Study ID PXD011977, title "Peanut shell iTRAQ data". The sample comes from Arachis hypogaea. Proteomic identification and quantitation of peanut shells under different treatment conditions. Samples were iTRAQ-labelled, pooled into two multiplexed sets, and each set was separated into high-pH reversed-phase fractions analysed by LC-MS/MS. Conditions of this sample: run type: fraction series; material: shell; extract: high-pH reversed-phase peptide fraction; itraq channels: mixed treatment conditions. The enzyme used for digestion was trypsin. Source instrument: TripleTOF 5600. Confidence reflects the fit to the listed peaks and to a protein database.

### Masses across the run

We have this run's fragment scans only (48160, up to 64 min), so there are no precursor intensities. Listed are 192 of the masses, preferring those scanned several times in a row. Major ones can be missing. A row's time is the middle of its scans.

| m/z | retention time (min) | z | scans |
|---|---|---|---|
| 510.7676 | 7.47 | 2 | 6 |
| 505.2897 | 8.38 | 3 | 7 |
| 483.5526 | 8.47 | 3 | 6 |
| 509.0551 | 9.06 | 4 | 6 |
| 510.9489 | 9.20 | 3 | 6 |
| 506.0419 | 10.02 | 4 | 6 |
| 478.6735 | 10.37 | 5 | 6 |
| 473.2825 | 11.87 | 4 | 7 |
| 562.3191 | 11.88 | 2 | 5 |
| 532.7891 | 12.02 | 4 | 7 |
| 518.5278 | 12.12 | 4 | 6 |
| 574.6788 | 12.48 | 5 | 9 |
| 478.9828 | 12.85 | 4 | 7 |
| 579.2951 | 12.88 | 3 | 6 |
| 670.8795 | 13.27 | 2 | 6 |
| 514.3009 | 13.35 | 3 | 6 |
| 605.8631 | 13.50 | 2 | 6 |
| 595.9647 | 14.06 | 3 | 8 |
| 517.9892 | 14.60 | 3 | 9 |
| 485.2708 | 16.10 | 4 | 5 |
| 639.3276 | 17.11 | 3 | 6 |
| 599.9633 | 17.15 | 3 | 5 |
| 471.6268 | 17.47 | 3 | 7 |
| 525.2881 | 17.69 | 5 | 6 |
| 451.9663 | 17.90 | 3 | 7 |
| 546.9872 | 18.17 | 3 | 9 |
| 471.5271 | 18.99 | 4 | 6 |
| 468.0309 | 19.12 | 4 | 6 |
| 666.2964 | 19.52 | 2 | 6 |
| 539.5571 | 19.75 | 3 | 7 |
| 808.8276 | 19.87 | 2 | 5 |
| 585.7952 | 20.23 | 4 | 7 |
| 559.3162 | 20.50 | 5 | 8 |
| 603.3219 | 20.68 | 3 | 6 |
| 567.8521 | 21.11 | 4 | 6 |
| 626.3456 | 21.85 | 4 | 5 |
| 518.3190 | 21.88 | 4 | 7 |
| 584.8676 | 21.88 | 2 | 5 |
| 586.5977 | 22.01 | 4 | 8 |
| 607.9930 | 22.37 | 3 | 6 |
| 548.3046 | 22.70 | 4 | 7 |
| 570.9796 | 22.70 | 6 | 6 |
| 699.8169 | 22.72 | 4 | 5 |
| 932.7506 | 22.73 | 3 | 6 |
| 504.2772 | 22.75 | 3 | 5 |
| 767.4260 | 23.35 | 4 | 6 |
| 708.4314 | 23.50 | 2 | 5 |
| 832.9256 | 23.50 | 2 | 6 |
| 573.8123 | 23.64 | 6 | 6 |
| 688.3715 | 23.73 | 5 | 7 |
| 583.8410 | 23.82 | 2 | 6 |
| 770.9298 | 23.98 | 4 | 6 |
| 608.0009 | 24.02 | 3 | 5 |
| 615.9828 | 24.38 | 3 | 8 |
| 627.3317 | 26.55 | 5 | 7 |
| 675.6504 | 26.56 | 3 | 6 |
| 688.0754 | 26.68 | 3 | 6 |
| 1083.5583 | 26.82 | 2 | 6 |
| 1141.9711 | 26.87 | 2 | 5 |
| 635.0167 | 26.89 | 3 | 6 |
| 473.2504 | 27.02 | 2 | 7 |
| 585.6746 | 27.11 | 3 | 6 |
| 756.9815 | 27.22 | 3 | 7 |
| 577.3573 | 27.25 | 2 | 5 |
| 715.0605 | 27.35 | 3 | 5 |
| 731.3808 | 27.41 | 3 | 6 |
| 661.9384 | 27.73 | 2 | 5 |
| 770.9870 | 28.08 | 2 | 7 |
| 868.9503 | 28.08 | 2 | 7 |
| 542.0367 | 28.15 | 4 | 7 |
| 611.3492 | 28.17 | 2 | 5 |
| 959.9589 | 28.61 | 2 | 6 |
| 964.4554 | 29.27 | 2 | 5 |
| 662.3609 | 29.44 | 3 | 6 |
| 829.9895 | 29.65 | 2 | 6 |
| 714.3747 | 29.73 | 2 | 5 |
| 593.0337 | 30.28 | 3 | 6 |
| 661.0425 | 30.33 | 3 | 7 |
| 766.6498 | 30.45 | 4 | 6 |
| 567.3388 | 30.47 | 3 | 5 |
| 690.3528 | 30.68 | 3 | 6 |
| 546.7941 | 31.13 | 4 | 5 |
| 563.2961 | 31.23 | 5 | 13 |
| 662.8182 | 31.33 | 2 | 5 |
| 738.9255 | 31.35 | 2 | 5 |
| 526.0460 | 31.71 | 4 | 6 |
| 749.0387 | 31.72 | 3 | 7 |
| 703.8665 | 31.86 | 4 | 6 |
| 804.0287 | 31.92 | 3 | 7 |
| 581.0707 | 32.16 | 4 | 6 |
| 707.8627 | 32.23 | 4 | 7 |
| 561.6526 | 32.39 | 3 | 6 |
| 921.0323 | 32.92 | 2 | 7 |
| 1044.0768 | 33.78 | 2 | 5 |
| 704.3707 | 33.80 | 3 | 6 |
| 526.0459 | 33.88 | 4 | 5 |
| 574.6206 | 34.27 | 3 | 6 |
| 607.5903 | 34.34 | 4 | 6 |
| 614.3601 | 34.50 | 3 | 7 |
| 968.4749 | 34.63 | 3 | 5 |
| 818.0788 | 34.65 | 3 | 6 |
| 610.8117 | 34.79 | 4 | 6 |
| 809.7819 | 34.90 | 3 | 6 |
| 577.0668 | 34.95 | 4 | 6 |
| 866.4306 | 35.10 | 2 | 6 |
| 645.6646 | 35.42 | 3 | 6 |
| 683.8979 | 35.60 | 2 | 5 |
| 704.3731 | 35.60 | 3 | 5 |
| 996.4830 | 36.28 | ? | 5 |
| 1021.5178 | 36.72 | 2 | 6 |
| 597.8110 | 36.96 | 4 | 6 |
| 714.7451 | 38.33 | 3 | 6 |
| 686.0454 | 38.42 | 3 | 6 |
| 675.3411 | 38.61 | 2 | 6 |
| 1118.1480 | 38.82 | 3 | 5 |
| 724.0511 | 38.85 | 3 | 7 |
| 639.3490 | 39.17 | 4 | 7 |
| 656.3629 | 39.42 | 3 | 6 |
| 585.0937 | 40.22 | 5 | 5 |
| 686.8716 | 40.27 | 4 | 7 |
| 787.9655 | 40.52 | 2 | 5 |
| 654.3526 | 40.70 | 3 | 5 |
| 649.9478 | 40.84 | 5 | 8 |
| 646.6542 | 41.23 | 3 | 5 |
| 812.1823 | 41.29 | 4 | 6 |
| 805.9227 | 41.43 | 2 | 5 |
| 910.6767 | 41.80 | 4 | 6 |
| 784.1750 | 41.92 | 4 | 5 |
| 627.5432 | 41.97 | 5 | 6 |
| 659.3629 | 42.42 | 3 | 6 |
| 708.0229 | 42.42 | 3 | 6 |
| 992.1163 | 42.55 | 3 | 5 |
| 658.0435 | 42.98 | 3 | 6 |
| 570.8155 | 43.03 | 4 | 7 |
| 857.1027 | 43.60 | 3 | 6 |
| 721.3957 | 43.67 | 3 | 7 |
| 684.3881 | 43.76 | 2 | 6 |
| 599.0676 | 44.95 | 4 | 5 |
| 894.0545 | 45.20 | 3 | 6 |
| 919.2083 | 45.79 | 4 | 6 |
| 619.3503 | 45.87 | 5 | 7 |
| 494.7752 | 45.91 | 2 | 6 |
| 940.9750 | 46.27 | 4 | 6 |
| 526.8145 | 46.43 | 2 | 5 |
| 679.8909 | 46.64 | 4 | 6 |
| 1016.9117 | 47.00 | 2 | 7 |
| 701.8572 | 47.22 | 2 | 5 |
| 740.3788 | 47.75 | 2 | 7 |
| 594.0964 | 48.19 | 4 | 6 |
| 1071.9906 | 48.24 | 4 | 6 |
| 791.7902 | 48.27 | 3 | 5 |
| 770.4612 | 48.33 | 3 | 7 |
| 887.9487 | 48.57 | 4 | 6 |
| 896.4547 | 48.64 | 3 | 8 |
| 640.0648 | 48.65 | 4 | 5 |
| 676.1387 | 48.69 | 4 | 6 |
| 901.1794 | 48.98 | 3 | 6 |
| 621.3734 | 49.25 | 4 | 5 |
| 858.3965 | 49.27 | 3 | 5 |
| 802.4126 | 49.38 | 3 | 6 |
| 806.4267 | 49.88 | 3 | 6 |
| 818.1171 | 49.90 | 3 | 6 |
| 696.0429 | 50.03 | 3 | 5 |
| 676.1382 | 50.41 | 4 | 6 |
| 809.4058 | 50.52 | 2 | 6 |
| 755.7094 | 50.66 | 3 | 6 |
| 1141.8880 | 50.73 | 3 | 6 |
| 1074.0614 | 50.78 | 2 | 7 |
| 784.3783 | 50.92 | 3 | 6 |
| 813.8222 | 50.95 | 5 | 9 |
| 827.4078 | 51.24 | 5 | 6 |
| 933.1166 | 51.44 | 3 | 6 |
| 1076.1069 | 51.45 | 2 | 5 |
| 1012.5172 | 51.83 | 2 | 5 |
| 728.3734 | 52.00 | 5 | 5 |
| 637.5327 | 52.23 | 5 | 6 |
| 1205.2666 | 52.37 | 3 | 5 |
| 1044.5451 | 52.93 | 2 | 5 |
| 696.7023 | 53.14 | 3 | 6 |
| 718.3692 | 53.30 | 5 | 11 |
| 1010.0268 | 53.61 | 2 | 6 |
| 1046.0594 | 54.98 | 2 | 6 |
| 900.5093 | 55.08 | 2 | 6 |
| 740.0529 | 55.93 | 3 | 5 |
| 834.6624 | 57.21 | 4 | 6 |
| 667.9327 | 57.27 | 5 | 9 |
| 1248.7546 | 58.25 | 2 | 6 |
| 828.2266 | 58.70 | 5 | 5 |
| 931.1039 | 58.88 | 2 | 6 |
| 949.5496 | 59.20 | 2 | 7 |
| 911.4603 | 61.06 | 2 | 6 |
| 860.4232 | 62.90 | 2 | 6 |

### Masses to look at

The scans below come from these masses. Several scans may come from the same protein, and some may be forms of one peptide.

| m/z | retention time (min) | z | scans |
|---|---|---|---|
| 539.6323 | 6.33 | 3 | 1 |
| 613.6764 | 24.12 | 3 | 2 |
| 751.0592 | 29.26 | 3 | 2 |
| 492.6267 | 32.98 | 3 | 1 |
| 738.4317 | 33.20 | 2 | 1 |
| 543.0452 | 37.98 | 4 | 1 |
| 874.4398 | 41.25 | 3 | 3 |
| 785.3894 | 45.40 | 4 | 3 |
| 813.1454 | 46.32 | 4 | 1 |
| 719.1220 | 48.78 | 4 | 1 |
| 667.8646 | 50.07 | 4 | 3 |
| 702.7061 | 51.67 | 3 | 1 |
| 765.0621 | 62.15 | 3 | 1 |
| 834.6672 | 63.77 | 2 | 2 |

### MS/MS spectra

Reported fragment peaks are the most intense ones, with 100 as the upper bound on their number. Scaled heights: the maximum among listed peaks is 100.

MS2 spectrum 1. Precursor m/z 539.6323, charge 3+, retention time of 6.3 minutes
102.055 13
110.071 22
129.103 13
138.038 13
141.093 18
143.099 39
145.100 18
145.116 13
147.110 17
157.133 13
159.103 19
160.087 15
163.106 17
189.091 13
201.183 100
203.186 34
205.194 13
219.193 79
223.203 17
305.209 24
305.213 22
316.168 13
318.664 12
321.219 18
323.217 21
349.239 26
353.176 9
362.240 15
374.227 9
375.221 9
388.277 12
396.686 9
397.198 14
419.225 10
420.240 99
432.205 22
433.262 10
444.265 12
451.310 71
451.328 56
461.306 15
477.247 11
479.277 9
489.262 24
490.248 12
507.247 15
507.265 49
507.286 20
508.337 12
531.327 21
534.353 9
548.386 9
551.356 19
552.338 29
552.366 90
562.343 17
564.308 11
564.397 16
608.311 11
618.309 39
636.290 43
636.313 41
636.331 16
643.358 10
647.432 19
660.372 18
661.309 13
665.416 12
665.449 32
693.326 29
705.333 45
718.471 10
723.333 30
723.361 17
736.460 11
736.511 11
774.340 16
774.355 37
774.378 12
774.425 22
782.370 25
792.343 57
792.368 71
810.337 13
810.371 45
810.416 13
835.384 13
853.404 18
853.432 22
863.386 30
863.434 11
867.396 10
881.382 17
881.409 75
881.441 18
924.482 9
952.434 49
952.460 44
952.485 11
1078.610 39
Candidate: (itraq8)-DSESSAALTK(itraq8)
Posterior probability: 99%
Protein: Glucose-6-phosphate 1-dehydrogenase (Ahy_A04g017237, A0A445DAE4)
Ion assignments:
- b1, 420.240
- y2, 552.366
- b6, 881.409
- b5-H2O, 792.368
- y1, 451.310
- b2, 507.265
- b5, 810.371
- b4-H2O, 705.333
- b7, 952.460
- b3, 636.313
- b3-H2O, 618.309
- y3, 665.449
- b4, 723.333
- b2-H2O, 489.262
- whole tag, 305.213
- y3-H2O, 647.432
- immonium E, 102.055
- a3, 608.311
- y4-H2O, 718.471
- y2-H2O, 534.353
- a2, 479.277

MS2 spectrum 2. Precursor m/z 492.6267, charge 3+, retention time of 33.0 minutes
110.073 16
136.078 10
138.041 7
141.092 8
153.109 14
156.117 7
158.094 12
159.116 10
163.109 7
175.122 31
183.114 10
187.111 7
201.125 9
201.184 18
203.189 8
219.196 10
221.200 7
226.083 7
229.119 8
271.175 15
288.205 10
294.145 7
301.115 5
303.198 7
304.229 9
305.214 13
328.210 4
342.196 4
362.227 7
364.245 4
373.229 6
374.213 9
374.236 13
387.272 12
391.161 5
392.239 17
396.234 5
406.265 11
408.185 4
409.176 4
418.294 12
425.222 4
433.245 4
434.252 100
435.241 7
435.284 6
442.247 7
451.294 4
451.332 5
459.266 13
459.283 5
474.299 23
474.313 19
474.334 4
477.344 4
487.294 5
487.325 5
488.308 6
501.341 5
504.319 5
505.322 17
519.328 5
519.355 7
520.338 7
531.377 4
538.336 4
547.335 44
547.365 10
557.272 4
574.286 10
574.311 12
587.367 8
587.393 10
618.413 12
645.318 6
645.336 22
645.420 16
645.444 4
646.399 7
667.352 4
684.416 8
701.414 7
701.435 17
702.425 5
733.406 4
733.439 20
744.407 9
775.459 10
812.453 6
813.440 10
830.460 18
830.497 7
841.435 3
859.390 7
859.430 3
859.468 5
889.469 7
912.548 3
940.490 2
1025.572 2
Candidate: (itraq8)-ELVENLSVLR
Posterior probability: 99%
Protein: Glucose-6-phosphate 1-dehydrogenase (Ahy_A04g017237, A0A445DAE4)
Ion assignments:
- b1, 434.252
- b2, 547.335
- y1, 175.122
- y4, 474.299
- y7, 830.460
- y6, 701.435
- y2-NH3, 271.175
- whole tag, 305.214
- a3, 618.413
- y1-NH3, 158.094
- y3, 387.272
- a1, 406.265
- y2, 288.205
- b4, 775.459
- y7-NH3, 813.440
- y5, 587.393
- y6-NH3, 684.416
- b3, 646.399
- y7-H2O, 812.453

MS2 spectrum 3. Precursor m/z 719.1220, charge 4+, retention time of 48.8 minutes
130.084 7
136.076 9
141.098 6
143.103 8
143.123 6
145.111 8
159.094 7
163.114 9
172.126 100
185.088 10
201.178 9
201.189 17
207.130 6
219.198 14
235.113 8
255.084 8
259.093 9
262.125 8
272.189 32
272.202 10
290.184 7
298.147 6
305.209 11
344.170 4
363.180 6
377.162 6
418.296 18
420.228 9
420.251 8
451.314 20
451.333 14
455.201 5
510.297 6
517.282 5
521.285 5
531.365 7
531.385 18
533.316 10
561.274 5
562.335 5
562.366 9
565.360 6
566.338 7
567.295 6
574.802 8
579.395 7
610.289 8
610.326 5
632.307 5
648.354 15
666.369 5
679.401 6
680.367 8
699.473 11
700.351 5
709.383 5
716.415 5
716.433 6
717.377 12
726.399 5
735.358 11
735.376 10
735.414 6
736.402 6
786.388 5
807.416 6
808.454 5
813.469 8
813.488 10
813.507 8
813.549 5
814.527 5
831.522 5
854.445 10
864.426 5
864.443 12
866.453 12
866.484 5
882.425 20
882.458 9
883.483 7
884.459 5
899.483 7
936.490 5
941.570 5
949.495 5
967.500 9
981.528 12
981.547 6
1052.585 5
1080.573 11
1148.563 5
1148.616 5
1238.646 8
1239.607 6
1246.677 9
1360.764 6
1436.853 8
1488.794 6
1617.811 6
Candidate: (itraq8)-DIDSFVAADFNLIGYDPHQK(itraq8)
Posterior probability: 98%
Protein: Bifunctional dihydrofolate reductase-thymidylate synthase (Ahy_B03g068074, A0A445A8S9)
Ion assignments:
- y1, 451.314
- b3, 648.354
- b5-H2O, 864.443
- b6, 981.528
- b4-H2O, 717.377
- b2, 533.316
- y4, 813.488
- b4, 735.376
- immonium Y, 136.076
- b5, 882.458
- y7^2+, 574.802
- y10-NH3^2+, 736.402
- y3, 716.433
- y10, 1488.794
- y7, 1148.616

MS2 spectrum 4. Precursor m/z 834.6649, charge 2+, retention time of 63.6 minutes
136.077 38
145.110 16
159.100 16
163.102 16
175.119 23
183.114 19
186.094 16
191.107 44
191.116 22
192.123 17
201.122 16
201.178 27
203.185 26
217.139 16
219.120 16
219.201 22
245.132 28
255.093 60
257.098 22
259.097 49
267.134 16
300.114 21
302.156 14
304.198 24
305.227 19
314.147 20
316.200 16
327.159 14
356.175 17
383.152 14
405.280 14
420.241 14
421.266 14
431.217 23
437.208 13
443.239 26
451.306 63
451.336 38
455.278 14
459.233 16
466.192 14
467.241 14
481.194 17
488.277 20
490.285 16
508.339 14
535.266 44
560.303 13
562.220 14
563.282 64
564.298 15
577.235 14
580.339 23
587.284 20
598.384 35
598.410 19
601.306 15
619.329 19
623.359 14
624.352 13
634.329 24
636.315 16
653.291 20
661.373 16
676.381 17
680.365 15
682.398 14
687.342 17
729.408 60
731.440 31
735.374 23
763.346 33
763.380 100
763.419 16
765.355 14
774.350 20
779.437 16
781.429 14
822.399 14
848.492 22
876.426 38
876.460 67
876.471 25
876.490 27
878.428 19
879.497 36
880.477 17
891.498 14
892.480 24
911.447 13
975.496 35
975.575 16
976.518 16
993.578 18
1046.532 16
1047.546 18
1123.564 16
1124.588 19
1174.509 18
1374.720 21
Candidate: no reliable match

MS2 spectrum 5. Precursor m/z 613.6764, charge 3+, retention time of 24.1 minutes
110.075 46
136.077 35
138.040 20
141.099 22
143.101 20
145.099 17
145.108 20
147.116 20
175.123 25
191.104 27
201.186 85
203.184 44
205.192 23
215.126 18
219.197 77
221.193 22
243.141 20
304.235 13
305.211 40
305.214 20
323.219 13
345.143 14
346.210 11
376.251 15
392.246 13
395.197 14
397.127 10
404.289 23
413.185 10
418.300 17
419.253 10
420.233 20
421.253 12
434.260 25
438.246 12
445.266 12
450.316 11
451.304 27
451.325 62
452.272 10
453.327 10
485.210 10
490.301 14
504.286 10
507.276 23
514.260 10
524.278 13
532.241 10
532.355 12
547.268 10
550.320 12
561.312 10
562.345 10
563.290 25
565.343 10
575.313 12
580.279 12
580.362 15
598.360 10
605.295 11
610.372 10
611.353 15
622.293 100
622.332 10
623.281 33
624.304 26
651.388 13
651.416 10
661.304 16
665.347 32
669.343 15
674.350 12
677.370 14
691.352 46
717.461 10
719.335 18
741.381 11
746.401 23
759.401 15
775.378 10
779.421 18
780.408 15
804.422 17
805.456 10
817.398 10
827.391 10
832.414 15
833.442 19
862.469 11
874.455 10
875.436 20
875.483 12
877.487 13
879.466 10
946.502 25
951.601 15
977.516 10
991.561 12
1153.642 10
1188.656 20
Candidate: (itraq8)-EEQLAALEAEK(itraq8)
Posterior probability: 90%
Protein: Synaptotagmin (Ahy_A02g005277, A0A445E687)
Ion assignments:
- y1, 451.325
- b3, 691.352
- b2, 563.290
- b1, 434.260
- b6, 946.502
- whole tag, 305.214
- b8, 1188.656
- y2, 580.362
- y3, 651.388
- b5, 875.483
- y2-H2O, 562.345

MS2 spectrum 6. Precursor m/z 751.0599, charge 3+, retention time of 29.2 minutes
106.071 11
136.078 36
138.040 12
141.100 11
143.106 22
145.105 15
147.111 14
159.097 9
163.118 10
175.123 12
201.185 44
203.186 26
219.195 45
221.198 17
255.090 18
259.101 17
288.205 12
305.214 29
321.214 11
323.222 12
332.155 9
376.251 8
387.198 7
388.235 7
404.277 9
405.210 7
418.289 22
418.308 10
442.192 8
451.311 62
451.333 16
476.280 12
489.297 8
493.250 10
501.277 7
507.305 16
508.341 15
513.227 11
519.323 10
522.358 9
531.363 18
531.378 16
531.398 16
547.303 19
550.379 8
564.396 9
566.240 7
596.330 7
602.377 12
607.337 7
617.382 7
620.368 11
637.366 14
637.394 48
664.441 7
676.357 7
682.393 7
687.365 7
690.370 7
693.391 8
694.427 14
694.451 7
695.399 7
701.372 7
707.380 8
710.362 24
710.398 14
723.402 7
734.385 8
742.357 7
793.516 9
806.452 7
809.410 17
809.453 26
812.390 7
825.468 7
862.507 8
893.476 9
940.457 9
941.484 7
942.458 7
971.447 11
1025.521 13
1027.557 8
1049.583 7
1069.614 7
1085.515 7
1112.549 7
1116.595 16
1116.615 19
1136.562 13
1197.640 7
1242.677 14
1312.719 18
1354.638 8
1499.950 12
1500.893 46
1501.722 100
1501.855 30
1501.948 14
Candidate: (itraq8)-GNAYVTN(deam)SAGNFIWK(itraq8)
Posterior probability: 95%
Protein: RNase H type-1 domain-containing protein (Ahy_A10g047139, A0A445B1N1)
Ion assignments:
- b12, 1501.722
- y1, 451.311
- y2, 637.394
- immonium Y, 136.078
- whole tag, 305.214
- b5, 809.453
- b3, 547.303
- b7, 1025.521
- b2, 476.280
- y2-NH3, 620.368
- a3, 519.323
- b6-NH3, 893.476
- b11, 1354.638
- b8, 1112.549

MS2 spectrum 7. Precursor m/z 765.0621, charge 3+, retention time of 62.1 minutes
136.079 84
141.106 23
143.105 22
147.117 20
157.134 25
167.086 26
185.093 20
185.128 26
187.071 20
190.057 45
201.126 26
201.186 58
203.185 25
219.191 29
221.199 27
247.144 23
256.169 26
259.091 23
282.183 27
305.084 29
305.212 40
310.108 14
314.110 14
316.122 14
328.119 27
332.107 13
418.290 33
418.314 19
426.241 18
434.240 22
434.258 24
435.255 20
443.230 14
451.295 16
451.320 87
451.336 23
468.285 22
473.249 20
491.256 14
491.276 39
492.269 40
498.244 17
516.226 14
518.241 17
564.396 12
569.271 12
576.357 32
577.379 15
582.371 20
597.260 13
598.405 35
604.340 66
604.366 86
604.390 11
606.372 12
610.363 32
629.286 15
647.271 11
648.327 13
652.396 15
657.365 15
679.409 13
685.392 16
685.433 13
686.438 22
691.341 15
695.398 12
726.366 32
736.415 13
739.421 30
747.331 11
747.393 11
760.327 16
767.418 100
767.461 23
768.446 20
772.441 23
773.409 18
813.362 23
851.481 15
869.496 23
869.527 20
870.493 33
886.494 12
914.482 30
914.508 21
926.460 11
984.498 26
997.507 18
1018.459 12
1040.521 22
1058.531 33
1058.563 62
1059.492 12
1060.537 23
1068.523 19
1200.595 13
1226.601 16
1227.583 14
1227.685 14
Candidate: (ac)-M(ox)DLPSLAVVLQAALSPNPNER
Posterior probability: 55%
Protein: Importin N-terminal domain-containing protein (Ahy_A04g017260, A0A445DAJ0), if the peptide is right
Ion assignments:
- b1, 190.057
- y6, 726.366
- b2, 305.084
- b9, 984.498
- y10, 1068.523
- y9, 997.507
- y8, 926.460

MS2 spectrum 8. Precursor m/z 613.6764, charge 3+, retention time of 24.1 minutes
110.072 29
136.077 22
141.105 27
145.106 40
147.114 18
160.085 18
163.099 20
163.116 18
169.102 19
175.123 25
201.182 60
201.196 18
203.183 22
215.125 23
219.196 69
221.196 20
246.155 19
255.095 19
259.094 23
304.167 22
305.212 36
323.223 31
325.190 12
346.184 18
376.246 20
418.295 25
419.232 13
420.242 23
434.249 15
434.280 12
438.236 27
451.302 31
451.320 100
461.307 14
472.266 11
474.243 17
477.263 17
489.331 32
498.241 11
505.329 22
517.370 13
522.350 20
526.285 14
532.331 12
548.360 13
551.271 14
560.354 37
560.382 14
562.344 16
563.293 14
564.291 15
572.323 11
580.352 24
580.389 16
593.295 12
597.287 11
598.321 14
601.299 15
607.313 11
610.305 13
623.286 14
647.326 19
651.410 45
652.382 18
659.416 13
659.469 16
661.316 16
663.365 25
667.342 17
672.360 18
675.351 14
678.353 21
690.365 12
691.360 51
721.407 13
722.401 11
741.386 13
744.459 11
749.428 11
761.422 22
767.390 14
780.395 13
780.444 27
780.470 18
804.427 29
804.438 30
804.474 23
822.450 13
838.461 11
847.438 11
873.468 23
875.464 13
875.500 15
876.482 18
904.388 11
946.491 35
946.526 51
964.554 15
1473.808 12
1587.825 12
Same precursor as scan 5 and at about the same time. Shared peaks include scan 5's b1, b2, b3, b5, y1 and y2.
Candidate: (itraq8)-EEQLAALEAEK(itraq8)
Posterior probability: 99%
Protein: Synaptotagmin (Ahy_A02g005277, A0A445E687)
Ion assignments:
- y1, 451.320
- b3, 691.360
- b6, 946.526
- y3, 651.410
- whole tag, 305.212
- b4, 804.438
- y4, 780.444
- a3, 663.365
- y2, 580.352
- y5-NH3, 876.482
- y2-H2O, 562.344
- y5-H2O, 875.500
- y6, 964.554
- b1, 434.249
- b2, 563.293
- b5, 875.464

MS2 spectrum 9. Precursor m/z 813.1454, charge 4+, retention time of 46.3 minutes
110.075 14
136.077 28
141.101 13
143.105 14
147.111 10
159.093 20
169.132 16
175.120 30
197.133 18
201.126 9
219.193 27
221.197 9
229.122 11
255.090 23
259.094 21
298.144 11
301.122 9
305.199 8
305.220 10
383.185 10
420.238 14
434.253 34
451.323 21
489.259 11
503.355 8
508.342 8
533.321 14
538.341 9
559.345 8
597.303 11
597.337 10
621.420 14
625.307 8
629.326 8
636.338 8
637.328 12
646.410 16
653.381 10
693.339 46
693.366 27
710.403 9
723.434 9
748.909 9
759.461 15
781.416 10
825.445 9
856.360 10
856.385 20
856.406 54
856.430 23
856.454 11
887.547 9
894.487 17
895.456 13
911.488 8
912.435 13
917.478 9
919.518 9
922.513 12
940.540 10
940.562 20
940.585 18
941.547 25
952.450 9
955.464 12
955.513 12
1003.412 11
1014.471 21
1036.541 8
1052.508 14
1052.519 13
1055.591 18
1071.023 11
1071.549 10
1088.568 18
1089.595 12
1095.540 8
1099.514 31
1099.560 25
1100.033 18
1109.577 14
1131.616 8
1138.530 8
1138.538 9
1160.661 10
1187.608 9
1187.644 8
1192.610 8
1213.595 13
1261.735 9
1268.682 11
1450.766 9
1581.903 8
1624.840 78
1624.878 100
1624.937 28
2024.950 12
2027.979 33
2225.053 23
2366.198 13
Candidate: (itraq8)-EYLDSISLTDREEGDLGPVYGFQWR
Posterior probability: 99%
Protein: Bifunctional dihydrofolate reductase-thymidylate synthase (Ahy_B03g068074, A0A445A8S9)
Ion assignments:
- y6, 856.406
- y5, 693.339
- b1, 434.253
- b15, 2027.979
- y1, 175.120
- immonium Y, 136.077
- b17^2+, 1099.560
- y19, 2225.053
- b15^2+, 1014.471
- immonium W, 159.093
- y8, 1052.519
- y7, 955.464
- y17, 2024.950
- b16^2+, 1071.023
- y3, 489.259
- b4, 825.445
- b3, 710.403
- y4, 636.338

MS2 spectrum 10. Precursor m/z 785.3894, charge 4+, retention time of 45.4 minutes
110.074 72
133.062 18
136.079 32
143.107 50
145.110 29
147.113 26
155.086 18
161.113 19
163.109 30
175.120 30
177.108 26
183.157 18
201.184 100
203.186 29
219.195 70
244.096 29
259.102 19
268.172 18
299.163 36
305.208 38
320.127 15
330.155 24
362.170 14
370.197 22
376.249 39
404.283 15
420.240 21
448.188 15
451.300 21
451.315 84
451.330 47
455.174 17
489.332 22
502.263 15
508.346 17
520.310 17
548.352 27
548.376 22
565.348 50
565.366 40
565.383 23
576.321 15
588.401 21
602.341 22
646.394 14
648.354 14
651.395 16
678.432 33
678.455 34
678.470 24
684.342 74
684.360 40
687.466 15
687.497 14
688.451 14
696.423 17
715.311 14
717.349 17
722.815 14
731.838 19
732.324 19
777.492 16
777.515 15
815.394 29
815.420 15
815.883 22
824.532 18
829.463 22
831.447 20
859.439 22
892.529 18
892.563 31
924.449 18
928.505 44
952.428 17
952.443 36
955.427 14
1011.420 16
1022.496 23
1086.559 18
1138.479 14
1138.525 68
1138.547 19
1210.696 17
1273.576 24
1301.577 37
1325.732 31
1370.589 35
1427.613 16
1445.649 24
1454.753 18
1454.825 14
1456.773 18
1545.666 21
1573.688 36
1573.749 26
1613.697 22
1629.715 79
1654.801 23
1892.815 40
Candidate: (itraq8)-YTDMHADYSGQGFDQLLDVINK(itraq8)
Posterior probability: 99%
Protein: Bifunctional dihydrofolate reductase-thymidylate synthase (Ahy_B03g068074, A0A445A8S9)
Ion assignments:
- y1, 451.315
- b3, 684.342
- immonium H, 110.074
- b7, 1138.525
- b14, 1892.815
- y2, 565.366
- b8, 1301.577
- b11, 1573.688
- b5, 952.443
- b9-H2O, 1370.589
- y3, 678.455
- b4, 815.394
- a8, 1273.576
- b10, 1445.649
- b12-NH3, 1613.697
- y5, 892.529
- internal DMHA, 455.174
- b10-H2O, 1427.613
- internal GFD, 320.127
- y4, 777.515

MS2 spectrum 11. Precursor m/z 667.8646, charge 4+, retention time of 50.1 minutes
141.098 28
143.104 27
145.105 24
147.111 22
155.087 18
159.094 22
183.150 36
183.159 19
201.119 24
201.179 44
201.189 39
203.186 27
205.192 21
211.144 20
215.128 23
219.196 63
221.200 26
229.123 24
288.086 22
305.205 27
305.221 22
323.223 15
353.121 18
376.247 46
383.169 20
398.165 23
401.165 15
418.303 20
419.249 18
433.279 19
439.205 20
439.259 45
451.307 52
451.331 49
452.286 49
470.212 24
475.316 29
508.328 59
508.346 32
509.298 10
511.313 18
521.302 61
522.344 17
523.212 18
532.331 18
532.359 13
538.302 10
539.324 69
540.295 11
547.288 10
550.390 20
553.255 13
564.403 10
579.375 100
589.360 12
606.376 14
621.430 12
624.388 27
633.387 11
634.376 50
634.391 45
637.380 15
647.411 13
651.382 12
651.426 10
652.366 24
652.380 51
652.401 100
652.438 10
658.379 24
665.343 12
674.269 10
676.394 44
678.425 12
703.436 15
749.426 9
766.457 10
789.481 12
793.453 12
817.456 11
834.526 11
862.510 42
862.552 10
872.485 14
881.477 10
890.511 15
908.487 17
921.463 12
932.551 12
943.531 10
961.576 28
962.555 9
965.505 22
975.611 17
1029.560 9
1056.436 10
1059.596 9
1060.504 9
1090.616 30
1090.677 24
Candidate: (itraq8)-AVGGSLTAIPGISDMIDDTVK(itraq8)
Posterior probability: 90%
Protein: Synaptotagmin (Ahy_A02g005277, A0A445E687)
Ion assignments:
- b1, 376.247
- b5, 676.394
- b2, 475.316
- b8, 961.576
- b5-H2O, 658.379
- y2, 550.390
- b3, 532.331
- b7, 890.511
- b4, 589.360
- b6, 789.481
- y3, 651.426
- y4, 766.457
- y5, 881.477
- y4-NH3, 749.426

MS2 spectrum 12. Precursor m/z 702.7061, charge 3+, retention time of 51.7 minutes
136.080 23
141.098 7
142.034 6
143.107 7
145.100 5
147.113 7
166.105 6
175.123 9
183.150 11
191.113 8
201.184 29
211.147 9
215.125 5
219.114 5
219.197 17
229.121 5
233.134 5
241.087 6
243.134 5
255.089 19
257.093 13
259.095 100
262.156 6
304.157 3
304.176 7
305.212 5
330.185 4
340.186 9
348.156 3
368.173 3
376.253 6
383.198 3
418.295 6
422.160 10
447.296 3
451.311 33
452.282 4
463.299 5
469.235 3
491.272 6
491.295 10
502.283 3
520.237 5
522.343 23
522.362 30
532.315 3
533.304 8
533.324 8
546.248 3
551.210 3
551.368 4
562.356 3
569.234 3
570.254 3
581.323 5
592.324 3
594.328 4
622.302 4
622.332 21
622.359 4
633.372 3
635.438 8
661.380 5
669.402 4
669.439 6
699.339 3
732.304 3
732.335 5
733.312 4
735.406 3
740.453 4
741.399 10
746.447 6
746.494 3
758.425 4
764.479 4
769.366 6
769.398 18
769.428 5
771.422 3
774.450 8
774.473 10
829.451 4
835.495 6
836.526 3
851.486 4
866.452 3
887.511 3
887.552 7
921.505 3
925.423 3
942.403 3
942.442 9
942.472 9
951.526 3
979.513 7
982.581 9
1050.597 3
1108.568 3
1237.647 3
Candidate: (itraq8)-WMFPLEEEAFAK(itraq8)
Posterior probability: 99%
Protein: Cytochrome P450 98A2 (Ahy_B06g083600, A0A444YQB3)
Ion assignments:
- y1, 451.311
- y2, 522.362
- b2, 622.332
- b3, 769.398
- b1, 491.295
- a3, 741.399
- y6-NH3^2+, 491.272
- whole tag, 305.212
- a1, 463.299
- y5-H2O, 851.486
- a2, 594.328
- y4, 740.453
- b6, 1108.568
- b4, 866.452
- b7, 1237.647

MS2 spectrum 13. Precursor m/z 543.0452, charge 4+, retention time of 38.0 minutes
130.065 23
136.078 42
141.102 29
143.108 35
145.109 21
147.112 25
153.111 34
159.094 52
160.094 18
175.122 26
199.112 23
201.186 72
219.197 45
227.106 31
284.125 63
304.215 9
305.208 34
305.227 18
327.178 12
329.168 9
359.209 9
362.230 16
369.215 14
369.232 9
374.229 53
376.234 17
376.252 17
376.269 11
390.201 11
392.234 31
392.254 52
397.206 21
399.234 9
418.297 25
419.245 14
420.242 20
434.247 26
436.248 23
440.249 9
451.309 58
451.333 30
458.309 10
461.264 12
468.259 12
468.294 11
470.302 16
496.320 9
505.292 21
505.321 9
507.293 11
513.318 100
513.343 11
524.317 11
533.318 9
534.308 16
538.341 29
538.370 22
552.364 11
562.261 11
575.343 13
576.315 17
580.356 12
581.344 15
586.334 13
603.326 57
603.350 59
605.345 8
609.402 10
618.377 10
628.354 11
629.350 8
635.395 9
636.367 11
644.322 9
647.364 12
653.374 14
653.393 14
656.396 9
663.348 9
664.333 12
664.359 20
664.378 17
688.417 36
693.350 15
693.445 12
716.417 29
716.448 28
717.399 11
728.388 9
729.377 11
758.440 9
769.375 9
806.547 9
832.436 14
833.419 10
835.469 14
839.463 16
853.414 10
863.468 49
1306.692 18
Candidate: (itraq8)-SPNLFPEGLAWDSK(itraq8)
Posterior probability: 90%
Protein: RNase H type-1 domain-containing protein (Ahy_A10g047139, A0A445B1N1)
Ion assignments:
- b3, 603.350
- y1, 451.309
- immonium W, 159.094
- whole tag, 305.208
- y2, 538.341
- b4, 716.417
- y9, 1306.692
- y4, 839.463
- y12-NH3^2+, 832.436
- y3, 653.374
- a3, 575.343

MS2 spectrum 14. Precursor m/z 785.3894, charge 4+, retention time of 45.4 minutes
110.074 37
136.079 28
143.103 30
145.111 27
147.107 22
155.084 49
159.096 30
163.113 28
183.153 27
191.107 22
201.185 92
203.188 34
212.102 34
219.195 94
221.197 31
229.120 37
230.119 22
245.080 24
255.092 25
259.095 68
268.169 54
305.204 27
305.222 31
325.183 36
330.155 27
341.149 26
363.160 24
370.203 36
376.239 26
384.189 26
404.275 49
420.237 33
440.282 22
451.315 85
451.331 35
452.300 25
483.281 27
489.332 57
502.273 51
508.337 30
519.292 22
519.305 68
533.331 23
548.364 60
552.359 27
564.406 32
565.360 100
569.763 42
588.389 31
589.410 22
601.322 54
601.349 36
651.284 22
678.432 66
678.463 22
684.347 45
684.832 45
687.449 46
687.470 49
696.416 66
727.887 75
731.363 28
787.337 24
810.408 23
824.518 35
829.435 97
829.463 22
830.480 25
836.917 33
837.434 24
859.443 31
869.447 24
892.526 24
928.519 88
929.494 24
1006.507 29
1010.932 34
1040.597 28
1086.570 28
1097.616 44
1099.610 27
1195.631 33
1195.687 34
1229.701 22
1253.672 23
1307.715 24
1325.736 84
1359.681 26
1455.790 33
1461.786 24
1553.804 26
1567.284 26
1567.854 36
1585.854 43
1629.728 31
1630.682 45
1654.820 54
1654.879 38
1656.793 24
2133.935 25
The same precursor as scan 10 and at about the same time. Recurring here: scan 10's b3, y1, y2 and y5.
Candidate: (itraq8)-YTDMHADYSGQGFDQLLDVINK(itraq8)
Posterior probability: 99%
Protein: Bifunctional dihydrofolate reductase-thymidylate synthase (Ahy_B03g068074, A0A445A8S9)
Ion assignments:
- y2, 565.360
- y1, 451.315
- y3, 678.432
- b3, 684.347
- b12, 1630.682
- b7^2+, 569.763
- immonium H, 110.074
- b15^2+, 1010.932
- b16, 2133.935
- b11^2+, 787.337
- y5, 892.526
- a1, 440.282
- b8^2+, 651.284

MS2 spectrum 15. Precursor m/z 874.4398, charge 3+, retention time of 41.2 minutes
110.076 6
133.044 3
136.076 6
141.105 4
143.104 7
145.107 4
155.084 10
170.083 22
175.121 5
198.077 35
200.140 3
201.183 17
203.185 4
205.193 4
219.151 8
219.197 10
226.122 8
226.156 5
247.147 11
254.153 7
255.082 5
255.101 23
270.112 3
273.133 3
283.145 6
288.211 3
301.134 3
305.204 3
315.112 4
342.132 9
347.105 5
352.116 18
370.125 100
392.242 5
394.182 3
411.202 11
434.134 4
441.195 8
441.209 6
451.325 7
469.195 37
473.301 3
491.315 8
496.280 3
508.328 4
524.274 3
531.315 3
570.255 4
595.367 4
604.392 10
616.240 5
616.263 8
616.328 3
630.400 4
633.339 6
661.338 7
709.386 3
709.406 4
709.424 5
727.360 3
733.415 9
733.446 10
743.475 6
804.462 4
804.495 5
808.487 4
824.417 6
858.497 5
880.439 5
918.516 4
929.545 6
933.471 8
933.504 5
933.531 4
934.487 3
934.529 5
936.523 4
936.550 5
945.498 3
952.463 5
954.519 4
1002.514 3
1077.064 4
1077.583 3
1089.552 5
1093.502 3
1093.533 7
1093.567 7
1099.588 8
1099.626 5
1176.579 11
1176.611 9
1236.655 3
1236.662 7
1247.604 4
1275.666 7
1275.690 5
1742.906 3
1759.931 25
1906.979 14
Candidate: (itraq8)-SVLEAEC(cam)PGVVSC(cam)ADIVALTAR
Posterior probability: 90%
Protein: Peroxidase (Ahy_A03g015616, A0A445E0U7)
Ion assignments:
- b4, 733.446
- b3, 604.392
- y11, 1176.611
- b2, 491.315
- b7, 1093.567
- y12, 1275.666
- y9, 929.545
- y7, 743.475
- y10, 1089.552
- y1, 175.121
- y8, 858.497
- b1, 392.242
- b6 iso1, 934.529
- y6, 630.400
- b5, 804.462
- b6, 933.531
- b9, 1247.604
- b2-H2O, 473.301
- immonium C(cam), 133.044
- y5, 531.315

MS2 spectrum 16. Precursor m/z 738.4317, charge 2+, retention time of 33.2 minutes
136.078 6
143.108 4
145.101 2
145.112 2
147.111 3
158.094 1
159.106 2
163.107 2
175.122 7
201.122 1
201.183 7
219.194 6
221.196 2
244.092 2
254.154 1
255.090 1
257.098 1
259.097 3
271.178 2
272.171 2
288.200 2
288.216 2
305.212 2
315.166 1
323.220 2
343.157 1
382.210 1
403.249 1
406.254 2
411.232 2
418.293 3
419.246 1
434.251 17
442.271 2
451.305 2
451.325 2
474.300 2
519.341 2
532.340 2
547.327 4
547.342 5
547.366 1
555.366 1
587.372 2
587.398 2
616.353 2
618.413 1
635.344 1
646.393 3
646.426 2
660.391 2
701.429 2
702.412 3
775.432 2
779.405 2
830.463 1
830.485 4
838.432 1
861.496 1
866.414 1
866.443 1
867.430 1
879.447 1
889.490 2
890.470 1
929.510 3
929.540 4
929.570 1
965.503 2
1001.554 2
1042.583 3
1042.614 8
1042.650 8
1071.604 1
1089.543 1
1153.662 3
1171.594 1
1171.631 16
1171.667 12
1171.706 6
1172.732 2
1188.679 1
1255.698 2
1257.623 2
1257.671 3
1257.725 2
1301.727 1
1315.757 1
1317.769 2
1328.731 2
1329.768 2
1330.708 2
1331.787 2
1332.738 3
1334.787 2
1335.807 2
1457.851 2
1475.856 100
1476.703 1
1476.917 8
The same neutral mass as scan 2, at another charge and at about the same time. Shared peaks include that scan's b1, b2, y1, y2, y4, y5, y6 and y7.
Candidate: (itraq8)-ELVENLSVLR
Posterior probability: 99%
Protein: Glucose-6-phosphate 1-dehydrogenase (Ahy_A04g017237, A0A445DAE4)
Ion assignments:
- b1, 434.251
- b8-NH3, 1171.667
- y9, 1042.614
- y1, 175.122
- b2, 547.342
- y8, 929.540
- whole tag, 305.212
- y2, 288.200
- y6, 701.429
- b5, 889.490
- y2-NH3, 271.178
- y5, 587.398
- a1, 406.254
- a2, 519.341
- y4, 474.300
- y1-NH3, 158.094
- a3, 618.413
- internal VEN, 343.157
- b7-H2O, 1071.604
- a5, 861.496
- b8, 1188.679
- y7, 830.463
- internal NLS, 315.166

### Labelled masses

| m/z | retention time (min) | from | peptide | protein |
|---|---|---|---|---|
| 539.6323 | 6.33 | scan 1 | (itraq8)-DSESSAALTK(itraq8) | Glucose-6-phosphate 1-dehydrogenase (A0A445DAE4) |
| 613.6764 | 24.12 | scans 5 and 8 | (itraq8)-EEQLAALEAEK(itraq8) | Synaptotagmin (A0A445E687) |
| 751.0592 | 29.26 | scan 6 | (itraq8)-GNAYVTN(deam)SAGNFIWK(itraq8) | RNase H type-1 domain-containing protein (A0A445B1N1) |
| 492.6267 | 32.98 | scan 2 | (itraq8)-ELVENLSVLR | Glucose-6-phosphate 1-dehydrogenase (A0A445DAE4) |
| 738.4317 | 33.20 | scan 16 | (itraq8)-ELVENLSVLR | Glucose-6-phosphate 1-dehydrogenase (A0A445DAE4) |
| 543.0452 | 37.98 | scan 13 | (itraq8)-SPNLFPEGLAWDSK(itraq8) | RNase H type-1 domain-containing protein (A0A445B1N1) |
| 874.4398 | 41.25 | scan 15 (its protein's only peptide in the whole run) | (itraq8)-SVLEAEC(cam)PGVVSC(cam)ADIVALTAR | Peroxidase (A0A445E0U7) (rests on one peptide) |
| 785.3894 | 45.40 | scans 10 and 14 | (itraq8)-YTDMHADYSGQGFDQLLDVINK(itraq8) | Bifunctional dihydrofolate reductase-thymidylate synthase (A0A445A8S9) |
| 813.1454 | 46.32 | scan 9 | (itraq8)-EYLDSISLTDREEGDLGPVYGFQWR | Bifunctional dihydrofolate reductase-thymidylate synthase (A0A445A8S9) |
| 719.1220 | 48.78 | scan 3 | (itraq8)-DIDSFVAADFNLIGYDPHQK(itraq8) | Bifunctional dihydrofolate reductase-thymidylate synthase (A0A445A8S9) |
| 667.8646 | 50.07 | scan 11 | (itraq8)-AVGGSLTAIPGISDMIDDTVK(itraq8) | Synaptotagmin (A0A445E687) |
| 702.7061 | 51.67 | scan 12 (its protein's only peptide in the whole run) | (itraq8)-WMFPLEEEAFAK(itraq8) | Cytochrome P450 98A2 (A0A444YQB3) (rests on one peptide) |
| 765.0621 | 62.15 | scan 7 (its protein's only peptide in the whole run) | (ac)-M(ox)DLPSLAVVLQAALSPNPNER (uncertain) | Importin N-terminal domain-containing protein (A0A445DAJ0), if the peptide is right (rests on one peptide) |
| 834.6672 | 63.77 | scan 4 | no label | - |

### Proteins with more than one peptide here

- Scans 1, 2 and 16: 2 peptides of Glucose-6-phosphate 1-dehydrogenase (Ahy_A04g017237, A0A445DAE4). These scans cover residues 263-272 and 293-302 of its 603 residues.
- Scans 3, 9, 10 and 14: 3 peptides of Bifunctional dihydrofolate reductase-thymidylate synthase (Ahy_B03g068074, A0A445A8S9). These scans cover residues 334-358, 364-385 and 505-524 of its 531 residues.
- Scans 5, 8 and 11: 2 peptides of Synaptotagmin (Ahy_A02g005277, A0A445E687). These scans cover residues 211-231 and 395-405 of its 525 residues.
- Scans 6 and 13: 2 peptides of RNase H type-1 domain-containing protein (Ahy_A10g047139, A0A445B1N1). These scans cover residues 48-61 and 168-182 of its 455 residues.